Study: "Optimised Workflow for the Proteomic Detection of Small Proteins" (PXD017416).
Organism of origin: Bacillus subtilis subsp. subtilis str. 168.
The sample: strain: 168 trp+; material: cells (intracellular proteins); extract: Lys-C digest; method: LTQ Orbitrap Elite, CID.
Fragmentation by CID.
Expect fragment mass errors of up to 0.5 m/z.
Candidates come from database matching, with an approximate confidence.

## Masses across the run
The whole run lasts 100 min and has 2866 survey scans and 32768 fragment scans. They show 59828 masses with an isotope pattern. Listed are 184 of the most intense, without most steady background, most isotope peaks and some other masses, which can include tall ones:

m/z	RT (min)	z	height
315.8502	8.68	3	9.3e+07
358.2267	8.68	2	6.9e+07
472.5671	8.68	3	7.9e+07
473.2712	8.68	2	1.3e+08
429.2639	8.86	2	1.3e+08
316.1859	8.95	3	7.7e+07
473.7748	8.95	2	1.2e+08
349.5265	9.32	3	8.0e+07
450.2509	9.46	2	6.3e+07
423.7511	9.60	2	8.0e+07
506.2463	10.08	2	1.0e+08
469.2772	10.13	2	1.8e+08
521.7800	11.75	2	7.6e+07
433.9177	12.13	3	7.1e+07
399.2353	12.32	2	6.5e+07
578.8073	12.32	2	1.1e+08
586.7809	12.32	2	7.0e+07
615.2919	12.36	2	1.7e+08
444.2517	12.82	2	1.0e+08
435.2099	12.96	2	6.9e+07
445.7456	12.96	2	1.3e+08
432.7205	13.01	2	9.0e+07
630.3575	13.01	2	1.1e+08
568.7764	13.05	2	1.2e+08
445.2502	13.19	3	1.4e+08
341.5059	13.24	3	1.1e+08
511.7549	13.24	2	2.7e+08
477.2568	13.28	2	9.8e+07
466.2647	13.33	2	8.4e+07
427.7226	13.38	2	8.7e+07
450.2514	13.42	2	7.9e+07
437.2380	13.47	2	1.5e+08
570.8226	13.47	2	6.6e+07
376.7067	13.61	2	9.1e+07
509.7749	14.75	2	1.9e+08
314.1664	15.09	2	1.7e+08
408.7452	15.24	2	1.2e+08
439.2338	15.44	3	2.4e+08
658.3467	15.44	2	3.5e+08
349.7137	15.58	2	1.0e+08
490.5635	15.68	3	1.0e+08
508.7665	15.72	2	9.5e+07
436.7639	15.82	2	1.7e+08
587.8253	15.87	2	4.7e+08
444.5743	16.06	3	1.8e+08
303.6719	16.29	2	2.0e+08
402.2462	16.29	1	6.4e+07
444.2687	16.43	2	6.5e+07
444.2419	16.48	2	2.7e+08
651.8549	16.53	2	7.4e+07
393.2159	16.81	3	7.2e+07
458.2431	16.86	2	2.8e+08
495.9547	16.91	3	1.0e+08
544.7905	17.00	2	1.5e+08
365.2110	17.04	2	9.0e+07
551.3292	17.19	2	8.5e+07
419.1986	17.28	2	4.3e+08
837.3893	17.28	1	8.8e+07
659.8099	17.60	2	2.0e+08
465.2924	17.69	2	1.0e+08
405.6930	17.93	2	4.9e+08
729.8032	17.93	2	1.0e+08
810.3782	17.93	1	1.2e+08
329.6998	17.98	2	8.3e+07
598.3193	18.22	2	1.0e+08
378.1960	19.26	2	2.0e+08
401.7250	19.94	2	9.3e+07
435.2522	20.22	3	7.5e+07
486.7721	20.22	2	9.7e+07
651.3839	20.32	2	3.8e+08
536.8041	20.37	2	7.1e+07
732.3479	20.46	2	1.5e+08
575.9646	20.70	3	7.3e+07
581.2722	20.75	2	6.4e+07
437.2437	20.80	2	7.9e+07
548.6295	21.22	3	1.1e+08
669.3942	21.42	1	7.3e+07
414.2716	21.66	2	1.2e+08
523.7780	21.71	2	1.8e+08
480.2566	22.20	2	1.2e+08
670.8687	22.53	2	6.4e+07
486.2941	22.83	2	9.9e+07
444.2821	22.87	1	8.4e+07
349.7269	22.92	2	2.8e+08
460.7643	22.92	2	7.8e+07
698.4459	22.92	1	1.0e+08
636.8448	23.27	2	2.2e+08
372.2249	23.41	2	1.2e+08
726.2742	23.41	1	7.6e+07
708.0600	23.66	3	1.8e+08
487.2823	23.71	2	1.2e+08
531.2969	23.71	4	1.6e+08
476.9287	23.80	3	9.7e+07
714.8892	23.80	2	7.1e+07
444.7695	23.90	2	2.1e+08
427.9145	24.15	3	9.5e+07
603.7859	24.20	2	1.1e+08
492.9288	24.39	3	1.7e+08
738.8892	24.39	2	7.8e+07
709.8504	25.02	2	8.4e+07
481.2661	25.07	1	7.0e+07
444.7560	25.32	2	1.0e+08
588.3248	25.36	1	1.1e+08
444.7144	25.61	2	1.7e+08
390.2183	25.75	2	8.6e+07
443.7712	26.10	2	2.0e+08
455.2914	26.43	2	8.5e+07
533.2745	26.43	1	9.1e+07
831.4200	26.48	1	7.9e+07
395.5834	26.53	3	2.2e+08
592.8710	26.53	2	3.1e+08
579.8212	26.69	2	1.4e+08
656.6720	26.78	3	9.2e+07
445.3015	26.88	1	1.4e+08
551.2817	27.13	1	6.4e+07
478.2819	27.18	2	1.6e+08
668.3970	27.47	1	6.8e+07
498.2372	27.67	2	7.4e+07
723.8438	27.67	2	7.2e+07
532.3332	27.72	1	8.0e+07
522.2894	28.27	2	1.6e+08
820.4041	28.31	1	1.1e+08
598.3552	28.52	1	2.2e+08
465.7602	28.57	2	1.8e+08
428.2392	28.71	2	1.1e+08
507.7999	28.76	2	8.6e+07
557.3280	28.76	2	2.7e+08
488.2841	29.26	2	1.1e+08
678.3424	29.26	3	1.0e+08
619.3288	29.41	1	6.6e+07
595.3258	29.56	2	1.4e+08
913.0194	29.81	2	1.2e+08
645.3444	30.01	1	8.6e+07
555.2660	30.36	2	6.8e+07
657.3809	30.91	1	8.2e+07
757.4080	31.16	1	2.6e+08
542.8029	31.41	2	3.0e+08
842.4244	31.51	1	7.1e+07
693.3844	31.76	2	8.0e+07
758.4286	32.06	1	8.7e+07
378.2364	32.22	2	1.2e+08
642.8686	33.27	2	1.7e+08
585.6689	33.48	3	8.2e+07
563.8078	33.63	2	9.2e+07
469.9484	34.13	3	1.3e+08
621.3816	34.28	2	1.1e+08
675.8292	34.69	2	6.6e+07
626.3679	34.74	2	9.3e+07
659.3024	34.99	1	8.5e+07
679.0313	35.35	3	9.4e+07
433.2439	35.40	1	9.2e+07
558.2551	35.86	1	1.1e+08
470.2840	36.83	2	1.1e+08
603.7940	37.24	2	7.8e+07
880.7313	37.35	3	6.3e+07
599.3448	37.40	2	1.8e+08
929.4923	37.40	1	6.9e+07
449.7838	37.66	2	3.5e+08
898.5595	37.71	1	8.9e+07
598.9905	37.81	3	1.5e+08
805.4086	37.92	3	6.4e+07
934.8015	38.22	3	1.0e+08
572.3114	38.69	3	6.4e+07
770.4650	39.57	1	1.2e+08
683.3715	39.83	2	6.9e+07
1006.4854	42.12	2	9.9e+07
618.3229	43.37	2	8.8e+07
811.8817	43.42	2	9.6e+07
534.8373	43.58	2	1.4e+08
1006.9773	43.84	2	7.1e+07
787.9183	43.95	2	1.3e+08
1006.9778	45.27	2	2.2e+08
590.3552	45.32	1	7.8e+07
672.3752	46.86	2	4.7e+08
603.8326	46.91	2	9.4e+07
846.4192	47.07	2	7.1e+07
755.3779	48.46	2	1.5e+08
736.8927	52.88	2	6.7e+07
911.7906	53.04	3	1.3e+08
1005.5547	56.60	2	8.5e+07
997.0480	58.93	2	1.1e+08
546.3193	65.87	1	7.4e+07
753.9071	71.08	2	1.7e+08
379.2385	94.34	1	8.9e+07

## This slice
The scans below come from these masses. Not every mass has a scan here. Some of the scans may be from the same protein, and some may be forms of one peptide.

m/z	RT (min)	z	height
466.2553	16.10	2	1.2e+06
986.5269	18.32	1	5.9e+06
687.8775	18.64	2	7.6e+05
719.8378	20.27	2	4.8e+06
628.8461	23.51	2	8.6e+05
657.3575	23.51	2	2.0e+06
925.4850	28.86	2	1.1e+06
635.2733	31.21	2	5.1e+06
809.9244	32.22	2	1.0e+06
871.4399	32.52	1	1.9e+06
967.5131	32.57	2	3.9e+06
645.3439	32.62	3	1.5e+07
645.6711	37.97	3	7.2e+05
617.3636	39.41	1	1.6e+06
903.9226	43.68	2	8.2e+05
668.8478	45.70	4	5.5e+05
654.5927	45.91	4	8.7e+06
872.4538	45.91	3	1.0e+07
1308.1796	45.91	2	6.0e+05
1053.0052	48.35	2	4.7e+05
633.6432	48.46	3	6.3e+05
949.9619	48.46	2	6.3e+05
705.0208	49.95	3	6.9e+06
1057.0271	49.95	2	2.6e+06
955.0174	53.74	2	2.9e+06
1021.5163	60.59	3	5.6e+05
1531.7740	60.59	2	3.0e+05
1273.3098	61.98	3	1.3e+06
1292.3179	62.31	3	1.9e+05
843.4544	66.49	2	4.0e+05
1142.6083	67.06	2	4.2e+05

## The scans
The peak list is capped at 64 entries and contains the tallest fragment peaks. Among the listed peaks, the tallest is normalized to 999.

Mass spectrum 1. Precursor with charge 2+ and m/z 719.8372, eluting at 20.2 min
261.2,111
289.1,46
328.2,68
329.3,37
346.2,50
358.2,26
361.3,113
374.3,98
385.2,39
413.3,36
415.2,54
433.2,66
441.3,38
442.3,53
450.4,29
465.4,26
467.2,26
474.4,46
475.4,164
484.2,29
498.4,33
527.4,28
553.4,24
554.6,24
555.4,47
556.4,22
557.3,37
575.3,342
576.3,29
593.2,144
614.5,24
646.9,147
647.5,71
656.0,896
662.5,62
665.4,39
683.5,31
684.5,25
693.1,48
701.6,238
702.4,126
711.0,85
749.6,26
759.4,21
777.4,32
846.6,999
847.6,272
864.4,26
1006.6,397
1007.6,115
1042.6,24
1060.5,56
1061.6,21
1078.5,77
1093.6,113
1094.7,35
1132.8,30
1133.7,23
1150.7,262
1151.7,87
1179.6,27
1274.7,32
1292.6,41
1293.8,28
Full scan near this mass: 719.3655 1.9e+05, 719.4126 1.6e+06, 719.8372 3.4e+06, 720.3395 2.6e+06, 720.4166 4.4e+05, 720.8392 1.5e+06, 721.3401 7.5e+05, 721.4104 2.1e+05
Identified fragments:
* 361.3 = y3+
* 474.4 = y4+
* 662.5 = y6+
* 749.6 = y7+
* 846.6 = y8+
* 1006.6 = y9+
* 1093.6 = y10+
* 1150.7 = y11+
* 656.0 = y12++
* 289.1 = b3+
* 346.2 = b4+
* 433.2 = b5+
* 593.2 = b6+
* 777.4 = b8+
* 864.4 = b9+
* 1078.5 = b11+
* 1179.6 = b12+
* 646.9 = y12-H2O++
* 328.2 = b4-H2O+
* 415.2 = b5-H2O+
* 575.3 = b6-H2O+
* 759.4 = b8-H2O+
* 1060.5 = b11-H2O+
* 1274.7 = b13-H2O+
* 261.2 = a3+
* 711.0 = prec-H2O++
* 576.3 = b6-H2O+ isotope
* 847.6 = y8+ isotope
* 1007.6 = y9+ isotope
* 1061.6 = b11-H2O+ isotope
* 1094.7 = y10+ isotope
* 1151.7 = y11+ isotope
Matches: {"GAC(cam)GSC(cam)PSSTITLK": "99%"}
Source protein: Putative nitrogen fixation protein YutI (yutI, O32119)

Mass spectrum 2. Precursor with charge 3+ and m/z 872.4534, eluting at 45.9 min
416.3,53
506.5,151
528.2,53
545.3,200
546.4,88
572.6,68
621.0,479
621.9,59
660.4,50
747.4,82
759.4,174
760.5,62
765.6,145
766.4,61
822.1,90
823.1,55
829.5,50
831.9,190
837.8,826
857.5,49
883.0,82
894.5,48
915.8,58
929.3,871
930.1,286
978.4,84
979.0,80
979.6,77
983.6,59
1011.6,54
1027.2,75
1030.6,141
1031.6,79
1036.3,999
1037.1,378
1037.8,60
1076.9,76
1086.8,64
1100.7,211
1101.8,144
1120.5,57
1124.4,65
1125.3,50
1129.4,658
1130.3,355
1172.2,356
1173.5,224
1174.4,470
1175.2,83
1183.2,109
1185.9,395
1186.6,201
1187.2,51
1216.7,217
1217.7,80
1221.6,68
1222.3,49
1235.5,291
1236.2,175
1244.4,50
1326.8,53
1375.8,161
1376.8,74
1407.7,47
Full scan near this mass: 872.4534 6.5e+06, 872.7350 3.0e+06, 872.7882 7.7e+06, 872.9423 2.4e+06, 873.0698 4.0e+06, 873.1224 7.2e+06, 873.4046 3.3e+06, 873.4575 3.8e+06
Identified fragments:
* 416.3 = y4+
* 545.3 = y5+
* 660.4 = y6+
* 759.4 = y7+
* 1375.8 = y12+
* 1173.5 = y21++
* 1011.6 = b8+
* 506.5 = b8++
* 621.0 = b11++
* 822.1 = b14++
* 929.3 = b16++
* 978.4 = b17++
* 1036.3 = b18++
* 1100.7 = b19++
* 1129.4 = b20++
* 1185.9 = b21++
* 1235.5 = b22++
* 528.2 = y5-NH3+
* 857.5 = y8-NH3+
* 983.6 = a8+
* 765.6 = b13++ or y14-H2O++
* 546.4 = y5+ isotope
* 760.5 = y7+ isotope
* 1376.8 = y12+ isotope
Matches: {"LRPFLLRDGGDC(cam)ELVDVDEGIVK": "99%"}
Source protein: Putative nitrogen fixation protein YutI (yutI, O32119)

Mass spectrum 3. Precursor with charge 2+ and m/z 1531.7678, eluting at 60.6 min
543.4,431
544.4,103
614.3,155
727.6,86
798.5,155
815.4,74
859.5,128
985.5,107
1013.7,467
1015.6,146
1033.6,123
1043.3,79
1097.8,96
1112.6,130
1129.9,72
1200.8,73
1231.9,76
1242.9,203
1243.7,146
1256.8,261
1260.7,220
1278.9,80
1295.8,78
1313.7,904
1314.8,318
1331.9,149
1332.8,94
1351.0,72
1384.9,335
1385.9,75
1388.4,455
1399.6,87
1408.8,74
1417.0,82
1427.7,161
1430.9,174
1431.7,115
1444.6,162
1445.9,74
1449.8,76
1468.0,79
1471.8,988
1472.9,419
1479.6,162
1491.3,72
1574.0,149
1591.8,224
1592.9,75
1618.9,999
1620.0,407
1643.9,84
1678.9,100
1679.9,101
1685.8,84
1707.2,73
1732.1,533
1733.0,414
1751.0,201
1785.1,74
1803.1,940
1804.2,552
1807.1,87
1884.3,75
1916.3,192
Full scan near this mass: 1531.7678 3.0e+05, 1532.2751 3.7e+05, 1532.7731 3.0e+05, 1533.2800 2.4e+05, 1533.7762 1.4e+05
Identified fragments:
* 543.4 = y5+
* 614.3 = y6+
* 727.6 = y7+
* 798.5 = y8+
* 1013.7 = y10+
* 1112.6 = y11+
* 1256.8 = y13+
* 1384.9 = y15+
* 1471.8 = y16+
* 1618.9 = y17+
* 1732.1 = y18+
* 1803.1 = y19+
* 1916.3 = y20+
* 1231.9 = y25++
* 1388.4 = y28++
* 1033.6 = b10+
* 1260.7 = b12+
* 1591.8 = b15+
* 1678.9 = b16+
* 1807.1 = b18+
* 1295.8 = y14-H2O+
* 1785.1 = y19-H2O+
* 859.5 = b8-H2O+
* 1427.7 = b14-NH3+
* 1015.6 = b10-H2O+ or y21++
* 1313.7 = b13-H2O+ or y14+
* 544.4 = y5+ isotope
* 1385.9 = y15+ isotope
* 1472.9 = y16+ isotope
* 1592.9 = b15+ isotope
* 1620.0 = y17+ isotope
* 1679.9 = b16+ isotope
* 1733.0 = y18+ isotope
* 1804.2 = y19+ isotope
Matches: {"EASPESFEGVNIALFSAGGSVSQALAPEAVK": "99%"}
Source protein: Aspartate-semialdehyde dehydrogenase (asd, Q04797)

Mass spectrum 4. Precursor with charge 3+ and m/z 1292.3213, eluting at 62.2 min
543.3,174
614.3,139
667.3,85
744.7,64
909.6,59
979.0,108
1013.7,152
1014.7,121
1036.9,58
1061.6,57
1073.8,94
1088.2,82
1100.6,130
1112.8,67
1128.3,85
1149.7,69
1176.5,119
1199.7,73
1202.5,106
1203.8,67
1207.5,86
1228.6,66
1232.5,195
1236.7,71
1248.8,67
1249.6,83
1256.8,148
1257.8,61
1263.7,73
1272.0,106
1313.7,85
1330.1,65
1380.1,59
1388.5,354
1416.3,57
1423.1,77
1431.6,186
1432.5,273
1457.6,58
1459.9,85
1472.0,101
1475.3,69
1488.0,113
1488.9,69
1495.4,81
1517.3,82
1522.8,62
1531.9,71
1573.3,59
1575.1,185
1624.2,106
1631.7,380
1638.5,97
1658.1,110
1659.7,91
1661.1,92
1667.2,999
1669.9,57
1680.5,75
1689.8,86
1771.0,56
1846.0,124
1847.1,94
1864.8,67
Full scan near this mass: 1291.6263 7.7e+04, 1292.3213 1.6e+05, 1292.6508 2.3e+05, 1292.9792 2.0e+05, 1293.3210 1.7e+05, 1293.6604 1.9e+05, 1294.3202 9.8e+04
Identified fragments:
* 543.3 = y5+
* 614.3 = y6+
* 1112.8 = y11+
* 1199.7 = y12+
* 1256.8 = y13+
* 1313.7 = y14+
* 1472.0 = y16+
* 1388.5 = y28++
* 1531.9 = y31++
* 1100.6 = b10+
* 1689.8 = b15+
* 1846.0 = b17+
* 1475.3 = b29++
* 1575.1 = b31++
* 1631.7 = b32++
* 1667.2 = b33++
* 909.6 = y9-NH3+
* 667.3 = b6-H2O+
* 1658.1 = b33-H2O++
* 1771.0 = b35-H2O++
* 1013.7 = y10+ or b9+
* 1431.6 = b28++ or y29++
* 1257.8 = y13+ isotope
* 1847.1 = b17+ isotope
Matches: {"GQE(cam)LTVQEASPESFEGVNIALFSAGGSVSQALAPEAVK": "25%", "GQELTVQE(cam)ASPESFEGVNIALFSAGGSVSQALAPEAVK": "5%"}
Same sequence; the site is what is uncertain.
Source protein: Aspartate-semialdehyde dehydrogenase (asd, Q04797), if the peptide is right

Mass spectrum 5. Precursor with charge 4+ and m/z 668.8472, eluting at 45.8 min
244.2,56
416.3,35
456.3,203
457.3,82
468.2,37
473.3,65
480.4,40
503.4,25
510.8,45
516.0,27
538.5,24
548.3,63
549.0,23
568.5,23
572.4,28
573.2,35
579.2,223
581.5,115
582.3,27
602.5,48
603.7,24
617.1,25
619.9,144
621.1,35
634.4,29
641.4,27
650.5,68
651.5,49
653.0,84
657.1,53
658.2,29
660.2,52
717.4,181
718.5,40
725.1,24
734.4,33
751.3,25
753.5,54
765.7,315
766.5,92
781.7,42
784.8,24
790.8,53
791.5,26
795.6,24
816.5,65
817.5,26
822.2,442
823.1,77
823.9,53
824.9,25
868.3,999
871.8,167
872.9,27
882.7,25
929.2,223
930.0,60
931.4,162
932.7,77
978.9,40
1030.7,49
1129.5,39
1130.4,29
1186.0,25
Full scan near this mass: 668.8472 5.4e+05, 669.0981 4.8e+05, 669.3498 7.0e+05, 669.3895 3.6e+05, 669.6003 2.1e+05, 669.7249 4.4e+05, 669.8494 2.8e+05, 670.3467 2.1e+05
Identified fragments: none
Matches: unknown

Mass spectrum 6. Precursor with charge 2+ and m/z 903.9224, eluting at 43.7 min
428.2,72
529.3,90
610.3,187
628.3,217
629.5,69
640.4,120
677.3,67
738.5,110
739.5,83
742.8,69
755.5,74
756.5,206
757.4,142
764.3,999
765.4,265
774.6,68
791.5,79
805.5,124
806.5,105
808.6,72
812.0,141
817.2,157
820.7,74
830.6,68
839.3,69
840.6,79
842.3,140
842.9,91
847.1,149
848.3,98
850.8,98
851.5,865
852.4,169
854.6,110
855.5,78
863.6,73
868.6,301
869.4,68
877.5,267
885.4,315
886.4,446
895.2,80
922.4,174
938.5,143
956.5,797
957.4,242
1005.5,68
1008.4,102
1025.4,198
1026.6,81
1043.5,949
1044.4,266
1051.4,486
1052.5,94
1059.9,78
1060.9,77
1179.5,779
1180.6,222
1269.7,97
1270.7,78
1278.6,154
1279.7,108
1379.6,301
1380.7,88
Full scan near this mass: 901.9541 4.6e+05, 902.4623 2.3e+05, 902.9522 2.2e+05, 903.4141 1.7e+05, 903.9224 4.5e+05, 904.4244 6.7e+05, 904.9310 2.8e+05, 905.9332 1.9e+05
Identified fragments:
* 764.3 = y7+
* 851.5 = y8+
* 922.4 = y9+
* 1051.4 = y10+
* 1179.5 = y11+
* 1278.6 = y12+
* 1379.6 = y13+
* 428.2 = b4+
* 529.3 = b5+
* 628.3 = b6+
* 756.5 = b7+
* 885.4 = b8+
* 956.5 = b9+
* 1043.5 = b10+
* 1269.7 = b12+
* 610.3 = b6-H2O+
* 938.5 = b9-H2O+
* 1025.4 = b10-H2O+
* 629.5 = b6+ isotope
* 765.4 = y7+ isotope
* 852.4 = y8+ isotope
* 957.4 = b9+ isotope
* 1026.6 = b10-H2O+ isotope
* 1044.4 = b10+ isotope
* 1052.5 = y10+ isotope
* 1180.6 = y11+ isotope
* 1270.7 = b12+ isotope
* 1279.7 = y12+ isotope
* 1380.7 = y13+ isotope
Matches: {"GQELTVQEASPESFEGV": "99%"}
Source protein: Aspartate-semialdehyde dehydrogenase (asd, Q04797)

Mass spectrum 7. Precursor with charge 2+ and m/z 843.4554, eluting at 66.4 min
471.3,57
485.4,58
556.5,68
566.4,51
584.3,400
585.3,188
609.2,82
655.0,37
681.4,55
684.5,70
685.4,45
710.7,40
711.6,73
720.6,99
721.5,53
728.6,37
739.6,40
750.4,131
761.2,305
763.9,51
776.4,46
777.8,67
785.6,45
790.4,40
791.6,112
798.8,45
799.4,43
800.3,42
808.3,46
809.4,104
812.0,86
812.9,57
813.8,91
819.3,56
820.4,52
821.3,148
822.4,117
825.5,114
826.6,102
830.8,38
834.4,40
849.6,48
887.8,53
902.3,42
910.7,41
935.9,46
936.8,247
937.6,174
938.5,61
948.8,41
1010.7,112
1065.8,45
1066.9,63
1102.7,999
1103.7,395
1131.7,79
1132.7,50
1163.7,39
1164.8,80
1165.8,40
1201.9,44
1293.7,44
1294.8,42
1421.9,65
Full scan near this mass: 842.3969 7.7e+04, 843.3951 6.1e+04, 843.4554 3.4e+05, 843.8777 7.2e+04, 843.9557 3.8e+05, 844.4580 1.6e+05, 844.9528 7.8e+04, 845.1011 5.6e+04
Identified fragments:
* 750.4 = y6+
* 849.6 = y7+
* 1102.7 = y10+
* 485.4 = b4+
* 584.3 = b5+
* 681.4 = b6+
* 936.8 = b9+
* 1065.8 = b10+
* 1164.8 = b11+
* 1293.7 = b12+
* 1421.9 = b13+
* 566.4 = b5-H2O+
* 720.6 = b7-H2O+
* 556.5 = a5+
* 585.3 = b5+ isotope
* 721.5 = b7-H2O+ isotope
* 937.6 = b9+ isotope
* 1103.7 = y10+ isotope
* 1165.8 = b11+ isotope
* 1294.8 = b12+ isotope
Matches: {"LLEEVPGVVEVEQVF": "99%"}
Source protein: Putative nitrogen fixation protein YutI (yutI, O32119)

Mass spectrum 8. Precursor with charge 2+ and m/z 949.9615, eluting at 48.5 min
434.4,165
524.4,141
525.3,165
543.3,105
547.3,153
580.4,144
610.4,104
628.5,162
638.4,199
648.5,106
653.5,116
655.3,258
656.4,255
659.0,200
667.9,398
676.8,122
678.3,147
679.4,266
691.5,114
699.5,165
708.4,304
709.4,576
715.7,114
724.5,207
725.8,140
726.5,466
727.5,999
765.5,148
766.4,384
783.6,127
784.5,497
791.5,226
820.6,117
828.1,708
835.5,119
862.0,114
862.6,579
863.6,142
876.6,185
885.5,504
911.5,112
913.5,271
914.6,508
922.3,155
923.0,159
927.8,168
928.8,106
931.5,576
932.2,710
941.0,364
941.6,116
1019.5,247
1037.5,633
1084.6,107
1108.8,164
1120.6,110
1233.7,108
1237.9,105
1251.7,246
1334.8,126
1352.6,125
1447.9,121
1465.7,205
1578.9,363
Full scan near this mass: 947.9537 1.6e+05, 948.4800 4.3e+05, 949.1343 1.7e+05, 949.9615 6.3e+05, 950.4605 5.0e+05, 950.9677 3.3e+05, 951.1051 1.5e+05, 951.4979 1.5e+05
Identified fragments:
* 434.4 = y4+
* 547.3 = y5+
* 648.5 = y6+
* 862.6 = y8+
* 1108.8 = y10+
* 828.1 = y14++
* 885.5 = y15++
* 791.5 = b6+
* 922.3 = b7+
* 1037.5 = b8+
* 1251.7 = b10+
* 1352.6 = b11+
* 1465.7 = b12+
* 1578.9 = b13+
* 1019.5 = b8-H2O+
* 1120.6 = b9-H2O+
* 1233.7 = b10-H2O+
* 941.0 = prec-H2O++
* 863.6 = y8+ isotope
Matches: {"EDRNFEMDTLTLLSSK": "99%"}
Source protein: Aspartate-semialdehyde dehydrogenase (asd, Q04797)

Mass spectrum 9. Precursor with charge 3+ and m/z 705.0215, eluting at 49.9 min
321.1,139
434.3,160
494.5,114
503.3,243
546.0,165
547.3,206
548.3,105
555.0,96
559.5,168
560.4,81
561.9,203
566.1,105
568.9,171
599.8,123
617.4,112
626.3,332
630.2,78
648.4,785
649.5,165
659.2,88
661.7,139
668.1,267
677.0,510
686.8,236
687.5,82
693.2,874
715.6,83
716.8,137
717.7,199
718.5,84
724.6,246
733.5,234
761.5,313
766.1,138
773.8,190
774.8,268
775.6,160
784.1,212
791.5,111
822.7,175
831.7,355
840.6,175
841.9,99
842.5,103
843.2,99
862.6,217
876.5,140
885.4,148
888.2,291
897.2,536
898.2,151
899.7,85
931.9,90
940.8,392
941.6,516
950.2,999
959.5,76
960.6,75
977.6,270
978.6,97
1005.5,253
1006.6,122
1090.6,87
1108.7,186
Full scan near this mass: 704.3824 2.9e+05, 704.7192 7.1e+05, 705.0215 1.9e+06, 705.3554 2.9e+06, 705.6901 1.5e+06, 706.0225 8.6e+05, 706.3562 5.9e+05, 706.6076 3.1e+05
Relative to scan 8, this peptide measures about 214.13 Da heavier. The peaks in common include that scan's y4+, y5+, y6+, y8+, y10+ and y15++. Shifted by that mass: scan 8's b6+ to 1005.5 (b8+ here).
Identified fragments:
* 321.1 = y3+
* 434.3 = y4+
* 547.3 = y5+
* 648.4 = y6+
* 761.5 = y7+
* 862.6 = y8+
* 977.6 = y9+
* 1108.7 = y10+
* 555.0 = y10++
* 693.2 = y12++
* 885.4 = y15++
* 950.2 = y16++
* 1005.5 = b8+
* 503.3 = b8++
* 568.9 = b9++
* 626.3 = b10++
* 677.0 = b11++
* 733.5 = b12++
* 784.1 = b13++
* 840.6 = b14++
* 897.2 = b15++
* 940.8 = b16++
* 959.5 = y9-H2O+
* 617.4 = b10-H2O++
* 876.5 = b7+ or y15-H2O++
* 649.5 = y6+ isotope
* 978.6 = y9+ isotope
Matches: {"TLEDRNFEMDTLTLLSSK": "99%"}
Source protein: Aspartate-semialdehyde dehydrogenase (asd, Q04797)

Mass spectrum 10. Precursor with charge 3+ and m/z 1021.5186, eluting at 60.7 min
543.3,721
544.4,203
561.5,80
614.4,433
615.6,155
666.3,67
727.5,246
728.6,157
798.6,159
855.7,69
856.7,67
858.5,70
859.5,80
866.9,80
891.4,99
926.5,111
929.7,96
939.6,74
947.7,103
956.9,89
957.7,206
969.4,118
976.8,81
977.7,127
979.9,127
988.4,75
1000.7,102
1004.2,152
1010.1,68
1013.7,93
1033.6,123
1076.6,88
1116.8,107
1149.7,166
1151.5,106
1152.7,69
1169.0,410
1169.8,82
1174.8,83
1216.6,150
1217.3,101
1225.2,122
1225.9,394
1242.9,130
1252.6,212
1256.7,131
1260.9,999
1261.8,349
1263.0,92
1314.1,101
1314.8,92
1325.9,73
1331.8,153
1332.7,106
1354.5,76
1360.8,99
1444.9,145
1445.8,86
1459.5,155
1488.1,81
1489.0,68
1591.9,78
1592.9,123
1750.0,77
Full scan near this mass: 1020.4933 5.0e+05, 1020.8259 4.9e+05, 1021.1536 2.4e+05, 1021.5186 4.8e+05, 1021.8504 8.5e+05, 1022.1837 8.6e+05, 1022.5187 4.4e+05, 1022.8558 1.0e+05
The same neutral mass as scan 3, at another charge and at about the same time. The peaks in common include scan 3's b10+, b15+, y5+, y6+, y7+, y8+, y10+ and y13+.
Identified fragments:
* 543.3 = y5+
* 614.4 = y6+
* 727.5 = y7+
* 798.6 = y8+
* 926.5 = y9+
* 1013.7 = y10+
* 1256.7 = y13+
* 1033.6 = b10+
* 1331.8 = b13+
* 1444.9 = b14+
* 1591.9 = b15+
* 1750.0 = b17+
* 1169.0 = b24++
* 1225.2 = b25++
* 1260.9 = b26++
* 859.5 = b8-H2O+
* 866.9 = y18++ or b17-H2O++
* 544.4 = y5+ isotope
* 615.6 = y6+ isotope
* 1332.7 = b13+ isotope
* 1445.8 = b14+ isotope
Matches: {"EASPESFEGVNIALFSAGGSVSQALAPEAVK": "90%"}
Source protein: Aspartate-semialdehyde dehydrogenase (asd, Q04797)

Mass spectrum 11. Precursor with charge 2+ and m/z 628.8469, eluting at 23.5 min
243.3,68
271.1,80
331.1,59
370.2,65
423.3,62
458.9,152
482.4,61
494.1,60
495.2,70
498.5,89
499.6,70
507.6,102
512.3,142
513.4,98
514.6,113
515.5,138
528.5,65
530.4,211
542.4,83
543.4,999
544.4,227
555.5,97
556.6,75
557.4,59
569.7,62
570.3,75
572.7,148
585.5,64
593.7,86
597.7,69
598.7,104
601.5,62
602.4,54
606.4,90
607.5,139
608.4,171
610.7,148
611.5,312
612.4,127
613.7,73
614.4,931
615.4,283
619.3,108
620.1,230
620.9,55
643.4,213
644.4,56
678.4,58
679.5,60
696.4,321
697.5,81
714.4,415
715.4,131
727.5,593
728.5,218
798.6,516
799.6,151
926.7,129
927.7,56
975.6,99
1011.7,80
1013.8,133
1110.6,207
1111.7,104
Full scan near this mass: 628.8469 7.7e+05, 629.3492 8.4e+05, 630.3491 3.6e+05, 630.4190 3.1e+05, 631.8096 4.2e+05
Relative to scan 3, the neutral mass is about 1805.84 Da lighter. Recurring here: that scan's y5+, y6+, y7+, y8+ and y10+.
Identified fragments:
* 543.4 = y5+
* 614.4 = y6+
* 727.5 = y7+
* 798.6 = y8+
* 926.7 = y9+
* 1013.8 = y10+
* 507.6 = y10++
* 331.1 = b4+
* 530.4 = b6+
* 643.4 = b7+
* 714.4 = b8+
* 1011.7 = b11+
* 1110.6 = b12+
* 512.3 = b6-H2O+
* 696.4 = b8-H2O+
* 620.1 = prec-H2O++
* 544.4 = y5+ isotope
* 615.4 = y6+ isotope
* 644.4 = b7+ isotope
* 697.5 = b8-H2O+ isotope
* 715.4 = b8+ isotope
* 728.5 = y7+ isotope
* 799.6 = y8+ isotope
* 927.7 = y9+ isotope
* 1111.7 = b12+ isotope
Matches: {"GSVSQALAPEAVK": "99%"}
Source protein: Aspartate-semialdehyde dehydrogenase (asd, Q04797)

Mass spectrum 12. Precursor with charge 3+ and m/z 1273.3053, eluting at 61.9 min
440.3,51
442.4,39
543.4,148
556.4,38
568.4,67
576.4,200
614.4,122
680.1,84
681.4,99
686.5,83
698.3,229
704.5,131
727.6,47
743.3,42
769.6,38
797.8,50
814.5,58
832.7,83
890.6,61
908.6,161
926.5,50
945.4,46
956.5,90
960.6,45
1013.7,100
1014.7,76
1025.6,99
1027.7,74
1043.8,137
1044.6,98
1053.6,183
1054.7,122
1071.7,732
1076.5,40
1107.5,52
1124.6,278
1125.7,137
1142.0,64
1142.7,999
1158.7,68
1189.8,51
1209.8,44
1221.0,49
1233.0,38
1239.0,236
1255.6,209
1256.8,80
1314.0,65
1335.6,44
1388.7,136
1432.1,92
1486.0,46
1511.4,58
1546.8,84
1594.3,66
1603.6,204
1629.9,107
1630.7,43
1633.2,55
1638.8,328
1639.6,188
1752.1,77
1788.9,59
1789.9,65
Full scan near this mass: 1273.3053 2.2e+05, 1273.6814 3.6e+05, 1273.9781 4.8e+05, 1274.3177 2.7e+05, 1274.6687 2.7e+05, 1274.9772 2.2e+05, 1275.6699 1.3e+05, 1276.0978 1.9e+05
Relative to scan 10, the neutral mass is about 755.36 Da heavier. Shared peaks include that scan's y5+, y6+, y7+, y9+ and y10+. Shifted by that mass, divided by the ion's charge: that scan's b10+ to 1788.9 (b17+ here), b26++ to 1638.8 (b33++ here).
Identified fragments:
* 543.4 = y5+
* 614.4 = y6+
* 727.6 = y7+
* 926.5 = y9+
* 1013.7 = y10+
* 1314.0 = y14+
* 1432.1 = y29++
* 956.5 = b9+
* 1043.8 = b10+
* 1788.9 = b17+
* 1638.8 = b33++
* 908.6 = y9-H2O+
* 1025.6 = b10-H2O+
* 1014.7 = y10+ isotope
* 1044.6 = b10+ isotope
* 1789.9 = b17+ isotope
Matches: {"GQELTVQEASPESFEGVNIALFSAGGSVSQALAPEAVK": "90%"}
Source protein: Aspartate-semialdehyde dehydrogenase (asd, Q04797)

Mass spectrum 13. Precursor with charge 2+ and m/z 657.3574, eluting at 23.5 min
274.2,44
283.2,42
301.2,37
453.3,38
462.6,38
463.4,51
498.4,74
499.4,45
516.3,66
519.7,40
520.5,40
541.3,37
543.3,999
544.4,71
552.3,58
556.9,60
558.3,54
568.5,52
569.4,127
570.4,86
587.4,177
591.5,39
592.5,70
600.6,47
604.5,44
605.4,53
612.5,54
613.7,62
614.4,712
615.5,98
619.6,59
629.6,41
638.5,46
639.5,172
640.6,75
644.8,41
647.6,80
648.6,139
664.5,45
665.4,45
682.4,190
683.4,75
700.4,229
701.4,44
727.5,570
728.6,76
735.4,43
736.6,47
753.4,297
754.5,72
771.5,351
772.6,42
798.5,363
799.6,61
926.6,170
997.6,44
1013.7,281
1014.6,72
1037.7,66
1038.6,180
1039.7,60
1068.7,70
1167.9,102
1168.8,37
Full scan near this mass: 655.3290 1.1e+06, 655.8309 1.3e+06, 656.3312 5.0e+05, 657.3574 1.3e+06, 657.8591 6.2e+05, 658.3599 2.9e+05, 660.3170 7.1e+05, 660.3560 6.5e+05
Against scan 11, the neutral mass is about 57.02 Da heavier. The two peak together, so the shorter may have broken off the longer in the ion source. Recurring here: that scan's y5+, y6+, y7+, y8+, y9+ and y10+. Shifted by that mass: scan 11's b6+ to 587.4 (b7+ here), b7+ to 700.4 (b8+ here), b8+ to 771.5 (b9+ here), b11+ to 1068.7 (b12+ here).
Identified fragments:
* 543.3 = y5+
* 614.4 = y6+
* 727.5 = y7+
* 798.5 = y8+
* 926.6 = y9+
* 1013.7 = y10+
* 556.9 = y11++
* 301.2 = b4+
* 516.3 = b6+
* 587.4 = b7+
* 700.4 = b8+
* 771.5 = b9+
* 997.6 = b11+
* 1068.7 = b12+
* 283.2 = b4-H2O+
* 498.4 = b6-H2O+
* 569.4 = b7-H2O+
* 682.4 = b8-H2O+
* 753.4 = b9-H2O+
* 648.6 = prec-H2O++
* 544.4 = y5+ isotope
* 615.5 = y6+ isotope
* 701.4 = b8+ isotope
* 728.6 = y7+ isotope
* 772.6 = b9+ isotope
* 799.6 = y8+ isotope
* 1014.6 = y10+ isotope
Matches: {"GGSVSQALAPEAVK": "99%"}
Source protein: Aspartate-semialdehyde dehydrogenase (asd, Q04797)

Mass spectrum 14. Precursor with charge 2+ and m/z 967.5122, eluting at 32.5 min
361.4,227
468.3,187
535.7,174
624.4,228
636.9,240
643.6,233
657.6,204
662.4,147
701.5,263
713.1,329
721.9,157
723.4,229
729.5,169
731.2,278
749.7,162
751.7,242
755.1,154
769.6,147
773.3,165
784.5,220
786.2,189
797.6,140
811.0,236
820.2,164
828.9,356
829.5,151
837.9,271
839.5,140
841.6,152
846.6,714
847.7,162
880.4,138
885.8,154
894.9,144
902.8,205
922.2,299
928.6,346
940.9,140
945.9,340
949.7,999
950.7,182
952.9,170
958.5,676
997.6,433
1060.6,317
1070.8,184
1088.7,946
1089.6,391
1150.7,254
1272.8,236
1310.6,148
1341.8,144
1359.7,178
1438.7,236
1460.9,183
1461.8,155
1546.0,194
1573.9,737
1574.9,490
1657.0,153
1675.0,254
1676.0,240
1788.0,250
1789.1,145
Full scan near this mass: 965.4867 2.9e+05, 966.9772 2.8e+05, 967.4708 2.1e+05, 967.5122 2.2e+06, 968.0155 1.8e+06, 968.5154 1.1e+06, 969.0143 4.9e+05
Relative to scan 1, the neutral mass is about 495.35 Da heavier. Recurring here: scan 1's y3+, y6+, y7+, y8+ and y11+. Moved by the same mass: scan 1's b3+ to 784.5 (b7+ here), b4+ to 841.6 (b8+ here), b5+ to 928.6 (b9+ here), b6+ to 1088.7 (b10+ here), b8+ to 1272.8 (b12+ here).
Identified fragments:
* 361.4 = y3+
* 662.4 = y6+
* 749.7 = y7+
* 846.6 = y8+
* 1150.7 = y11+
* 1438.7 = y14+
* 624.4 = b6+
* 784.5 = b7+
* 841.6 = b8+
* 928.6 = b9+
* 1088.7 = b10+
* 1272.8 = b12+
* 636.9 = b12++
* 1359.7 = b13+
* 1460.9 = b14+
* 731.2 = b14++
* 1573.9 = b15+
* 1675.0 = b16+
* 1788.0 = b17+
* 1341.8 = b13-H2O+
* 958.5 = prec-H2O++
* 847.7 = y8+ isotope
* 1089.6 = b10+ isotope
* 1461.8 = b14+ isotope
* 1574.9 = b15+ isotope
* 1676.0 = b16+ isotope
* 1789.1 = b17+ isotope
Matches: {"LRLLGAC(cam)GSC(cam)PSSTITLK": "99%"}
Source protein: Putative nitrogen fixation protein YutI (yutI, O32119)

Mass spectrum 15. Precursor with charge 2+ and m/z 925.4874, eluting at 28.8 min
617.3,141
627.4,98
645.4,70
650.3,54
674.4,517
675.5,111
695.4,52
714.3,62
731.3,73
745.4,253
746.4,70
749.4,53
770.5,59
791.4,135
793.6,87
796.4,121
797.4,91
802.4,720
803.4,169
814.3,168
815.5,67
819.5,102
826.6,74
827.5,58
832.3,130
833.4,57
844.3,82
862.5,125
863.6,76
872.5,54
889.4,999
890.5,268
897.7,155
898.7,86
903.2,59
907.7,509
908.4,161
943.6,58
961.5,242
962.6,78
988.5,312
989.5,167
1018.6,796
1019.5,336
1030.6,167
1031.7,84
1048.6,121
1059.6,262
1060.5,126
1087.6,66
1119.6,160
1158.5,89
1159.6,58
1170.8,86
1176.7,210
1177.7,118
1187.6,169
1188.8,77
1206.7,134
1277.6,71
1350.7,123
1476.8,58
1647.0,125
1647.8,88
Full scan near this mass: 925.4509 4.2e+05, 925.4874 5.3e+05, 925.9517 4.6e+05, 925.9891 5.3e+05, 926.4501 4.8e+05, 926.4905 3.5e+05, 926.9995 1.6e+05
Identified fragments: none
Matches: unidentified

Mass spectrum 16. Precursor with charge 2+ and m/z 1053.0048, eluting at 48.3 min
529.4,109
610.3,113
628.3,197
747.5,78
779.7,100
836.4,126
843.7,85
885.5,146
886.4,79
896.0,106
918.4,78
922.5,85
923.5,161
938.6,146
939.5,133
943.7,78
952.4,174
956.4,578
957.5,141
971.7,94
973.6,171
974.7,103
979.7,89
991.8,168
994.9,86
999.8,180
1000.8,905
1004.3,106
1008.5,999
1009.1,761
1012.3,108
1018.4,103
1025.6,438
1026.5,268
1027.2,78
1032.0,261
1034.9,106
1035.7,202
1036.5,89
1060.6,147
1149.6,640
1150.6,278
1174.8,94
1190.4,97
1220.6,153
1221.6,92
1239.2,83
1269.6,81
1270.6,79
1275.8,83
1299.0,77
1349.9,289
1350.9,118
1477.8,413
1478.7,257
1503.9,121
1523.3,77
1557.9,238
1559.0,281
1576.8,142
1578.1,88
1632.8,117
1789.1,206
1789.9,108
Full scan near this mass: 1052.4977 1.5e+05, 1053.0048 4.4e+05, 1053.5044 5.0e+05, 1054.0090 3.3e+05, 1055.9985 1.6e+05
Against scan 6, the neutral mass is about 298.16 Da heavier. Shared peaks include scan 6's b5+, b6+, b8+, b9+ and b12+. Shifted by that mass: scan 6's y8+ to 1149.6 (y11+ here), y9+ to 1220.6 (y12+ here), y10+ to 1349.9 (y13+ here), y11+ to 1477.8 (y14+ here), y12+ to 1576.8 (y15+ here).
Identified fragments:
* 836.4 = y8+
* 1149.6 = y11+
* 1220.6 = y12+
* 1349.9 = y13+
* 1477.8 = y14+
* 1576.8 = y15+
* 529.4 = b5+
* 628.3 = b6+
* 885.5 = b8+
* 956.4 = b9+
* 1269.6 = b12+
* 1503.9 = b14+
* 1632.8 = b15+
* 1789.1 = b17+
* 610.3 = b6-H2O+
* 938.6 = b9-H2O+
* 1025.6 = b10-H2O+
* 886.4 = b8+ isotope
* 957.5 = b9+ isotope
* 1026.5 = b10-H2O+ isotope
* 1150.6 = y11+ isotope
* 1221.6 = y12+ isotope
* 1270.6 = b12+ isotope
* 1350.9 = y13+ isotope
* 1478.7 = y14+ isotope
* 1789.9 = b17+ isotope
Matches: {"GQELTVQEASPESFEGVNIA": "90%"}
Source protein: Aspartate-semialdehyde dehydrogenase (asd, Q04797)

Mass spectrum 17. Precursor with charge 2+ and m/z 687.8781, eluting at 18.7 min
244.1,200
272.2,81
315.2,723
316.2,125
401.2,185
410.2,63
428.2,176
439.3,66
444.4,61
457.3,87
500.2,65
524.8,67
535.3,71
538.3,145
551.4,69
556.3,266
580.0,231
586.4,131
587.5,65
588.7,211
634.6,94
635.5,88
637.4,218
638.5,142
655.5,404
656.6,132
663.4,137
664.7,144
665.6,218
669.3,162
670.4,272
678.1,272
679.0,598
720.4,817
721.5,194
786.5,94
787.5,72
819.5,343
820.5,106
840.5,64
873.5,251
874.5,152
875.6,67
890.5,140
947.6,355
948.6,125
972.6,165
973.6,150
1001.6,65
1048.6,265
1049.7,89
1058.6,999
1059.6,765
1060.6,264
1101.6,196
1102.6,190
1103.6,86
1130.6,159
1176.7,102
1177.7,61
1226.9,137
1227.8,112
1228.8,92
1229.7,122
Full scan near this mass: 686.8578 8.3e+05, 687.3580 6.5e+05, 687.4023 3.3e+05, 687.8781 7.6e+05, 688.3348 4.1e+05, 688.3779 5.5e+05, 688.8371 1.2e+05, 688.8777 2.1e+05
Identified fragments:
* 535.3 = y4+
* 663.4 = y5+
* 720.4 = y6+
* 819.5 = y7+
* 890.5 = y8+
* 947.6 = y9+
* 1048.6 = y10+
* 524.8 = y10++
* 1176.7 = y12+
* 428.2 = b5+
* 556.3 = b7+
* 655.5 = b8+
* 840.5 = b10+
* 873.5 = y8-NH3+
* 1101.6 = y11-H2O+
* 551.4 = y11-H2O++
* 538.3 = b7-H2O+
* 637.4 = b8-H2O+
* 457.3 = a6+
* 679.0 = prec-H2O++
* 656.6 = b8+ isotope
* 721.5 = y6+ isotope
* 820.5 = y7+ isotope
* 874.5 = y8-NH3+ isotope
* 948.6 = y9+ isotope
* 1049.7 = y10+ isotope
* 1177.7 = y12+ isotope
Matches: {"VVGATGAVGQQM(ox)LK": "99%"}
Source protein: Aspartate-semialdehyde dehydrogenase (asd, Q04797)

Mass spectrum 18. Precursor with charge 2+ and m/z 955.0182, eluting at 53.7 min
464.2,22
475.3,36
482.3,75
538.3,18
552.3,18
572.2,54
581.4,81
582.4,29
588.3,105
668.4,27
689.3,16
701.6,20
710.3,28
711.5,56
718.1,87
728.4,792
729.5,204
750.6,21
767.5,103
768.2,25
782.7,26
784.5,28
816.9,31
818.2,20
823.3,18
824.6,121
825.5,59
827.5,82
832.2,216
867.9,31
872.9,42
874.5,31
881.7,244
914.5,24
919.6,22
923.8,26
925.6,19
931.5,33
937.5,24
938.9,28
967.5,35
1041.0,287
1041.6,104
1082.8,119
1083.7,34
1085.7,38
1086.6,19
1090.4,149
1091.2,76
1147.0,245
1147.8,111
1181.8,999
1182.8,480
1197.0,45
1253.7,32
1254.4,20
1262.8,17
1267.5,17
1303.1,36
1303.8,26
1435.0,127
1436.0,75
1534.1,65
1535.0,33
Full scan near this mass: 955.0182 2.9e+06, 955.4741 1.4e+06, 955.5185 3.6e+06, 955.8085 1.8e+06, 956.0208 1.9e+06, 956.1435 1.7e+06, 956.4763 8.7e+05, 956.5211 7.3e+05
Identified fragments:
* 475.3 = y4+
* 728.4 = y7+
* 827.5 = y8+
* 1085.7 = y10+
* 919.6 = y17++
* 711.5 = b7+
* 824.6 = b8+
* 1082.8 = b10+
* 1181.8 = b11+
* 1435.0 = b14+
* 718.1 = b14++
* 1534.1 = b15+
* 767.5 = b15++
* 832.2 = b16++
* 881.7 = b17++
* 710.3 = y7-H2O+
* 581.4 = b6-NH3+
* 582.4 = b6-NH3+ isotope
* 729.5 = y7+ isotope
* 825.5 = b8+ isotope
* 1083.7 = b10+ isotope
* 1086.6 = y10+ isotope
* 1182.8 = b11+ isotope
* 1436.0 = b14+ isotope
* 1535.0 = b15+ isotope
Matches: {"AGIERALLEEVPGVVEVE": "99%"}
Source protein: Putative nitrogen fixation protein YutI (yutI, O32119)

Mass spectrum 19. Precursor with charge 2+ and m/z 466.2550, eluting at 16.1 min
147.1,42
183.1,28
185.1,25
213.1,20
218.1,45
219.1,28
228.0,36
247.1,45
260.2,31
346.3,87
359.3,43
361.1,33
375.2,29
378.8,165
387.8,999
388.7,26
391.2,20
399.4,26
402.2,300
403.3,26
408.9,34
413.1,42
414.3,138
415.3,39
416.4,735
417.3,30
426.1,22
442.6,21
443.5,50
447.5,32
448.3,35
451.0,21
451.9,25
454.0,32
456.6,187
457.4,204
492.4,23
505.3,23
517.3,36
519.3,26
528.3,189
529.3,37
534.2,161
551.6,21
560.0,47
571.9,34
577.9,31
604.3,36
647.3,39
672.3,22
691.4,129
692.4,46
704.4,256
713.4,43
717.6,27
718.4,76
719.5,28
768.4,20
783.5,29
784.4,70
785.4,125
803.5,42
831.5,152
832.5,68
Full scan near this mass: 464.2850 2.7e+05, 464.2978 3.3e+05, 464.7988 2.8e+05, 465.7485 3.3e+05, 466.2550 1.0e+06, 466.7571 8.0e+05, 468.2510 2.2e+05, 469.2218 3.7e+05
Identified fragments:
* 147.1 = y1+
* 260.2 = y2+
* 391.2 = y3+
* 519.3 = y4+
* 647.3 = y5+
* 704.4 = y6+
* 803.5 = y7+
* 402.2 = y7++
* 228.0 = b3+
* 672.3 = b7+
* 785.4 = b8+
* 768.4 = b8-NH3+
* 457.4 = prec-H2O++
Matches: {"GAVGQQMLK": "99%"}
Source protein: Aspartate-semialdehyde dehydrogenase (asd, Q04797)

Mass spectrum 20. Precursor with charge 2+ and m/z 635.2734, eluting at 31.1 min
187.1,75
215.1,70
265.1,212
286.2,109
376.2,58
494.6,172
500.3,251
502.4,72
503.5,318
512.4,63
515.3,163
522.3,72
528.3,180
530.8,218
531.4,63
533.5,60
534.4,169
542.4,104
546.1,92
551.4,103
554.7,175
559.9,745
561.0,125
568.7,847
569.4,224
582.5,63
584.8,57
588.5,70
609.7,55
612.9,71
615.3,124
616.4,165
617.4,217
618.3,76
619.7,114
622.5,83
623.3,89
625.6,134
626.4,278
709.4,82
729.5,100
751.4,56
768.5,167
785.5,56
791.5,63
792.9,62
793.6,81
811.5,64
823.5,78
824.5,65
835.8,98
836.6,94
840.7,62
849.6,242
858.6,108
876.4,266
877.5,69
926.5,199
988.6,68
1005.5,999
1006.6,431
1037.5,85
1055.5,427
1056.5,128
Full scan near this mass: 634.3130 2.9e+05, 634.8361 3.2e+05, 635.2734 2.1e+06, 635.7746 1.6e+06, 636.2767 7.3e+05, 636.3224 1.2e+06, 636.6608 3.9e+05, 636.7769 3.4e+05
Compared with scan 9, the neutral mass is about 843.51 Da lighter. The peaks in common include that scan's b8+, b8++ and b9++. Moved by the same mass, divided by the ion's charge: scan 9's y10+ to 265.1 (y2+ here), y16++ to 528.3 (y8++ here).
Identified fragments:
* 265.1 = y2+
* 811.5 = y6+
* 926.5 = y7+
* 1055.5 = y8+
* 528.3 = y8++
* 584.8 = y9++
* 215.1 = b2+
* 615.3 = b5+
* 729.5 = b6+
* 876.4 = b7+
* 1005.5 = b8+
* 503.5 = b8++
* 568.7 = b9++
* 376.2 = y3-H2O+
* 1037.5 = y8-H2O+
* 858.6 = b7-H2O+
* 988.6 = b8-NH3+
* 187.1 = a2+
* 626.4 = prec-H2O++
* 877.5 = b7+ isotope
* 1006.6 = b8+ isotope
* 1056.5 = y8+ isotope
Matches: {"TLEDRNFEMD": "99%"}
Source protein: Aspartate-semialdehyde dehydrogenase (asd, Q04797)

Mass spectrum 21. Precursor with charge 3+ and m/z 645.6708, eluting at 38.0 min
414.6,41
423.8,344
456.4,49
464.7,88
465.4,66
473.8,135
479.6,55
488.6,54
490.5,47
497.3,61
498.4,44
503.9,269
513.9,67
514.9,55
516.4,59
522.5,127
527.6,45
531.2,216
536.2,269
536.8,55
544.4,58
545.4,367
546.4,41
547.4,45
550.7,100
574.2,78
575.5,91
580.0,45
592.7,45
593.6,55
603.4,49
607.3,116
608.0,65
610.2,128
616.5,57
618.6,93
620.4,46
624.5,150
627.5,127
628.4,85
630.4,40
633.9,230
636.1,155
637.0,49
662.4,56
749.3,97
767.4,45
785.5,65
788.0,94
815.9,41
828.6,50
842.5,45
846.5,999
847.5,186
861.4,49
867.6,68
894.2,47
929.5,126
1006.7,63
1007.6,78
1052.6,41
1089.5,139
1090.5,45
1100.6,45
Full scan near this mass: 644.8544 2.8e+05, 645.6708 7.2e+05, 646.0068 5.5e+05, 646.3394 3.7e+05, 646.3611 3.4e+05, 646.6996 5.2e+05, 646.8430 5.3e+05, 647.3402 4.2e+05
Against scan 14, the neutral mass is about 0.98 Da heavier. Recurring here: that scan's y6+, y7+ and y8+.
Identified fragments:
* 575.5 = y5+
* 662.4 = y6+
* 749.3 = y7+
* 846.5 = y8+
* 423.8 = y8++
* 1006.7 = y9+
* 503.9 = y9++
* 547.4 = y10++
* 497.3 = b4+
* 785.5 = b7+
* 842.5 = b8+
* 929.5 = b9+
* 465.4 = b9++
* 1089.5 = b10+
* 545.4 = b10++
* 788.0 = b15++
* 536.2 = b10-H2O++ or b5-H2O+
* 847.5 = y8+ isotope
* 1090.5 = b10+ isotope
Matches: {"LR(cit)LLGAC(cam)GSC(cam)PSSTITLK": "80%"}
Source protein: Putative nitrogen fixation protein YutI (yutI, O32119), if the peptide is right

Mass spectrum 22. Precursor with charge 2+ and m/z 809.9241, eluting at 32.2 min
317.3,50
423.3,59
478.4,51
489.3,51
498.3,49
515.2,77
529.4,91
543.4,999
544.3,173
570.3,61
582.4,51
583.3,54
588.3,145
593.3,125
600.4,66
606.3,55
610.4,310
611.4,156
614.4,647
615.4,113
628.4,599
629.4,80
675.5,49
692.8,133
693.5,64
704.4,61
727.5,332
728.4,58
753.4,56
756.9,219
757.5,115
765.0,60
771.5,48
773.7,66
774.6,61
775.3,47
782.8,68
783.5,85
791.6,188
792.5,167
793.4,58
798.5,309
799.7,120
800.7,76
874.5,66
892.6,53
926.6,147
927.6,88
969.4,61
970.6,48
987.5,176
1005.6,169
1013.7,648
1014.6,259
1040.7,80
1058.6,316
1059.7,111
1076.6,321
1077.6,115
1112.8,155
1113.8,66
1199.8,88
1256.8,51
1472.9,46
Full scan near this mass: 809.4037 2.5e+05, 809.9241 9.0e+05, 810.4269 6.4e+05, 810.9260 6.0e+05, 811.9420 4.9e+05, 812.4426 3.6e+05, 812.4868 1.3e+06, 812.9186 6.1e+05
Relative to scan 13, the neutral mass is about 305.13 Da heavier. The peaks in common include that scan's y5+, y6+, y7+, y8+, y9+ and y10+. Shifted by that mass: scan 13's b4+ to 606.3 (b7+ here), b8+ to 1005.6 (b11+ here), b9+ to 1076.6 (b12+ here).
Identified fragments:
* 317.3 = y3+
* 543.4 = y5+
* 614.4 = y6+
* 727.5 = y7+
* 798.5 = y8+
* 926.6 = y9+
* 1013.7 = y10+
* 1112.8 = y11+
* 1199.8 = y12+
* 600.4 = y12++
* 1256.8 = y13+
* 692.8 = y15++
* 606.3 = b7+
* 1005.6 = b11+
* 1076.6 = b12+
* 1472.9 = b16+
* 489.3 = b6-H2O+
* 588.3 = b7-H2O+
* 675.5 = b8-H2O+
* 874.5 = b10-H2O+
* 987.5 = b11-H2O+
* 1058.6 = b12-H2O+
* 544.3 = y5+ isotope
* 615.4 = y6+ isotope
* 728.4 = y7+ isotope
* 799.7 = y8+ isotope
* 927.6 = y9+ isotope
* 1014.6 = y10+ isotope
* 1059.7 = b12-H2O+ isotope
* 1077.6 = b12+ isotope
* 1113.8 = y11+ isotope
Matches: {"FSAGGSVSQALAPEAVK": "99%"}
Source protein: Aspartate-semialdehyde dehydrogenase (asd, Q04797)

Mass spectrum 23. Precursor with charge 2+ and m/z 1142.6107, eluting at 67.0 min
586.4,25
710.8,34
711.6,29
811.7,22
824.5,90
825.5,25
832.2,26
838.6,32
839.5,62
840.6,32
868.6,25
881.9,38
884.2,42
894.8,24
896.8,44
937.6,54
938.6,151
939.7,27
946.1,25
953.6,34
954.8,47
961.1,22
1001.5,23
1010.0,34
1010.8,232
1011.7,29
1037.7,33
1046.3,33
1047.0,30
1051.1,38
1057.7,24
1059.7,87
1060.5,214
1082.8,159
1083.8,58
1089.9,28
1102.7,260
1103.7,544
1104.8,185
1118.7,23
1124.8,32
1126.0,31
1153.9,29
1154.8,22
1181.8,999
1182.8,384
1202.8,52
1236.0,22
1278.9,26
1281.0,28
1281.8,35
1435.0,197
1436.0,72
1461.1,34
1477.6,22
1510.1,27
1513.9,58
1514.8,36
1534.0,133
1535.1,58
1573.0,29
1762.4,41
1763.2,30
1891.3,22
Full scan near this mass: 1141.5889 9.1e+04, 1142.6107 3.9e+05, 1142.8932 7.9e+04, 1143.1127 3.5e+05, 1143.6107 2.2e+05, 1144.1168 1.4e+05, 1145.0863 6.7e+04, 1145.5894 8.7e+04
Compared with scan 18, the neutral mass is about 375.18 Da heavier. Recurring here: scan 18's b8+, b10+, b11+, b14+ and b15+. Moved by the same mass: scan 18's y7+ to 1103.7 (y10+ here), y8+ to 1202.8 (y11+ here).
Identified fragments:
* 1103.7 = y10+
* 1202.8 = y11+
* 824.5 = b8+
* 953.6 = b9+
* 1082.8 = b10+
* 1181.8 = b11+
* 1278.9 = b12+
* 1435.0 = b14+
* 1534.0 = b15+
* 1891.3 = b18+
* 1010.8 = b19++
* 1060.5 = b20++
* 1153.9 = a11+
* 825.5 = b8+ isotope
* 1083.8 = b10+ isotope
* 1104.8 = y10+ isotope
* 1182.8 = b11+ isotope
* 1436.0 = b14+ isotope
* 1535.1 = b15+ isotope
Matches: {"AGIERALLEEVPGVVEVEQ(deam)VF": "60%", "AGIERALLEEVPGVVEVEQVF via the M+1 peak": "30%"}
Either deamidation, or the instrument picked a heavier isotope.
Source protein: Putative nitrogen fixation protein YutI (yutI, O32119)

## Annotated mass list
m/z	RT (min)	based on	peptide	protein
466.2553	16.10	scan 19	GAVGQQMLK	asd
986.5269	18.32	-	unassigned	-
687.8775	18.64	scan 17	VVGATGAVGQQM(ox)LK	asd
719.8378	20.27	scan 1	GAC(cam)GSC(cam)PSSTITLK	yutI
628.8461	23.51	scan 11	GSVSQALAPEAVK	asd
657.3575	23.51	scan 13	GGSVSQALAPEAVK	asd
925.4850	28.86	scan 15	unassigned	-
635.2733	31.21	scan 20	TLEDRNFEMD	asd
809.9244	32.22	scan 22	FSAGGSVSQALAPEAVK	asd
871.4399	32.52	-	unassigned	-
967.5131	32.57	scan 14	LRLLGAC(cam)GSC(cam)PSSTITLK	yutI
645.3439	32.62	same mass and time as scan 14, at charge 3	LRLLGAC(cam)GSC(cam)PSSTITLK	yutI
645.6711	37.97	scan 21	LR(cit)LLGAC(cam)GSC(cam)PSSTITLK (uncertain)	yutI, if the peptide is right
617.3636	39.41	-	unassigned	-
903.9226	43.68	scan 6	GQELTVQEASPESFEGV	asd
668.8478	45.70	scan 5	unassigned	-
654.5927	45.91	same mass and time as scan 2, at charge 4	LRPFLLRDGGDC(cam)ELVDVDEGIVK	yutI
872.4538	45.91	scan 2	LRPFLLRDGGDC(cam)ELVDVDEGIVK	yutI
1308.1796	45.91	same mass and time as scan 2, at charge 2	LRPFLLRDGGDC(cam)ELVDVDEGIVK	yutI
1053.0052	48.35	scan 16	GQELTVQEASPESFEGVNIA	asd
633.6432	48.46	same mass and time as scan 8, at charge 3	EDRNFEMDTLTLLSSK	asd
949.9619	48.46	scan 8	EDRNFEMDTLTLLSSK	asd
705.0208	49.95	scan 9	TLEDRNFEMDTLTLLSSK	asd
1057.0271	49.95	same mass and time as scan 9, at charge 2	TLEDRNFEMDTLTLLSSK	asd
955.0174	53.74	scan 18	AGIERALLEEVPGVVEVE	yutI
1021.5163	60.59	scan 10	EASPESFEGVNIALFSAGGSVSQALAPEAVK	asd
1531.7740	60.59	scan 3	EASPESFEGVNIALFSAGGSVSQALAPEAVK	asd
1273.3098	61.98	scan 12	GQELTVQEASPESFEGVNIALFSAGGSVSQALAPEAVK	asd
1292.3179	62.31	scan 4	GQE(cam)LTVQEASPESFEGVNIALFSAGGSVSQALAPEAVK (only a guess)	asd, if the peptide is right
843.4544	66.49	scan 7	LLEEVPGVVEVEQVF	yutI
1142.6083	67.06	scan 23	AGIERALLEEVPGVVEVEQ(deam)VF (uncertain)	yutI

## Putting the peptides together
- Scans 1, 2, 7, 14, 18 and 23: 6 peptides of Putative nitrogen fixation protein YutI (yutI, O32119). These scans cover residues 50-111 of its 111 residues. Scan 21 may belong here too.
- Scans 3, 6, 8, 9, 10, 11, 12, 13, 16, 17, 19, 20 and 22: 12 peptides of Aspartate-semialdehyde dehydrogenase (asd, Q04797). These scans cover residues 9-40 and 51-88 of its 346 residues. Scan 4 may belong here too.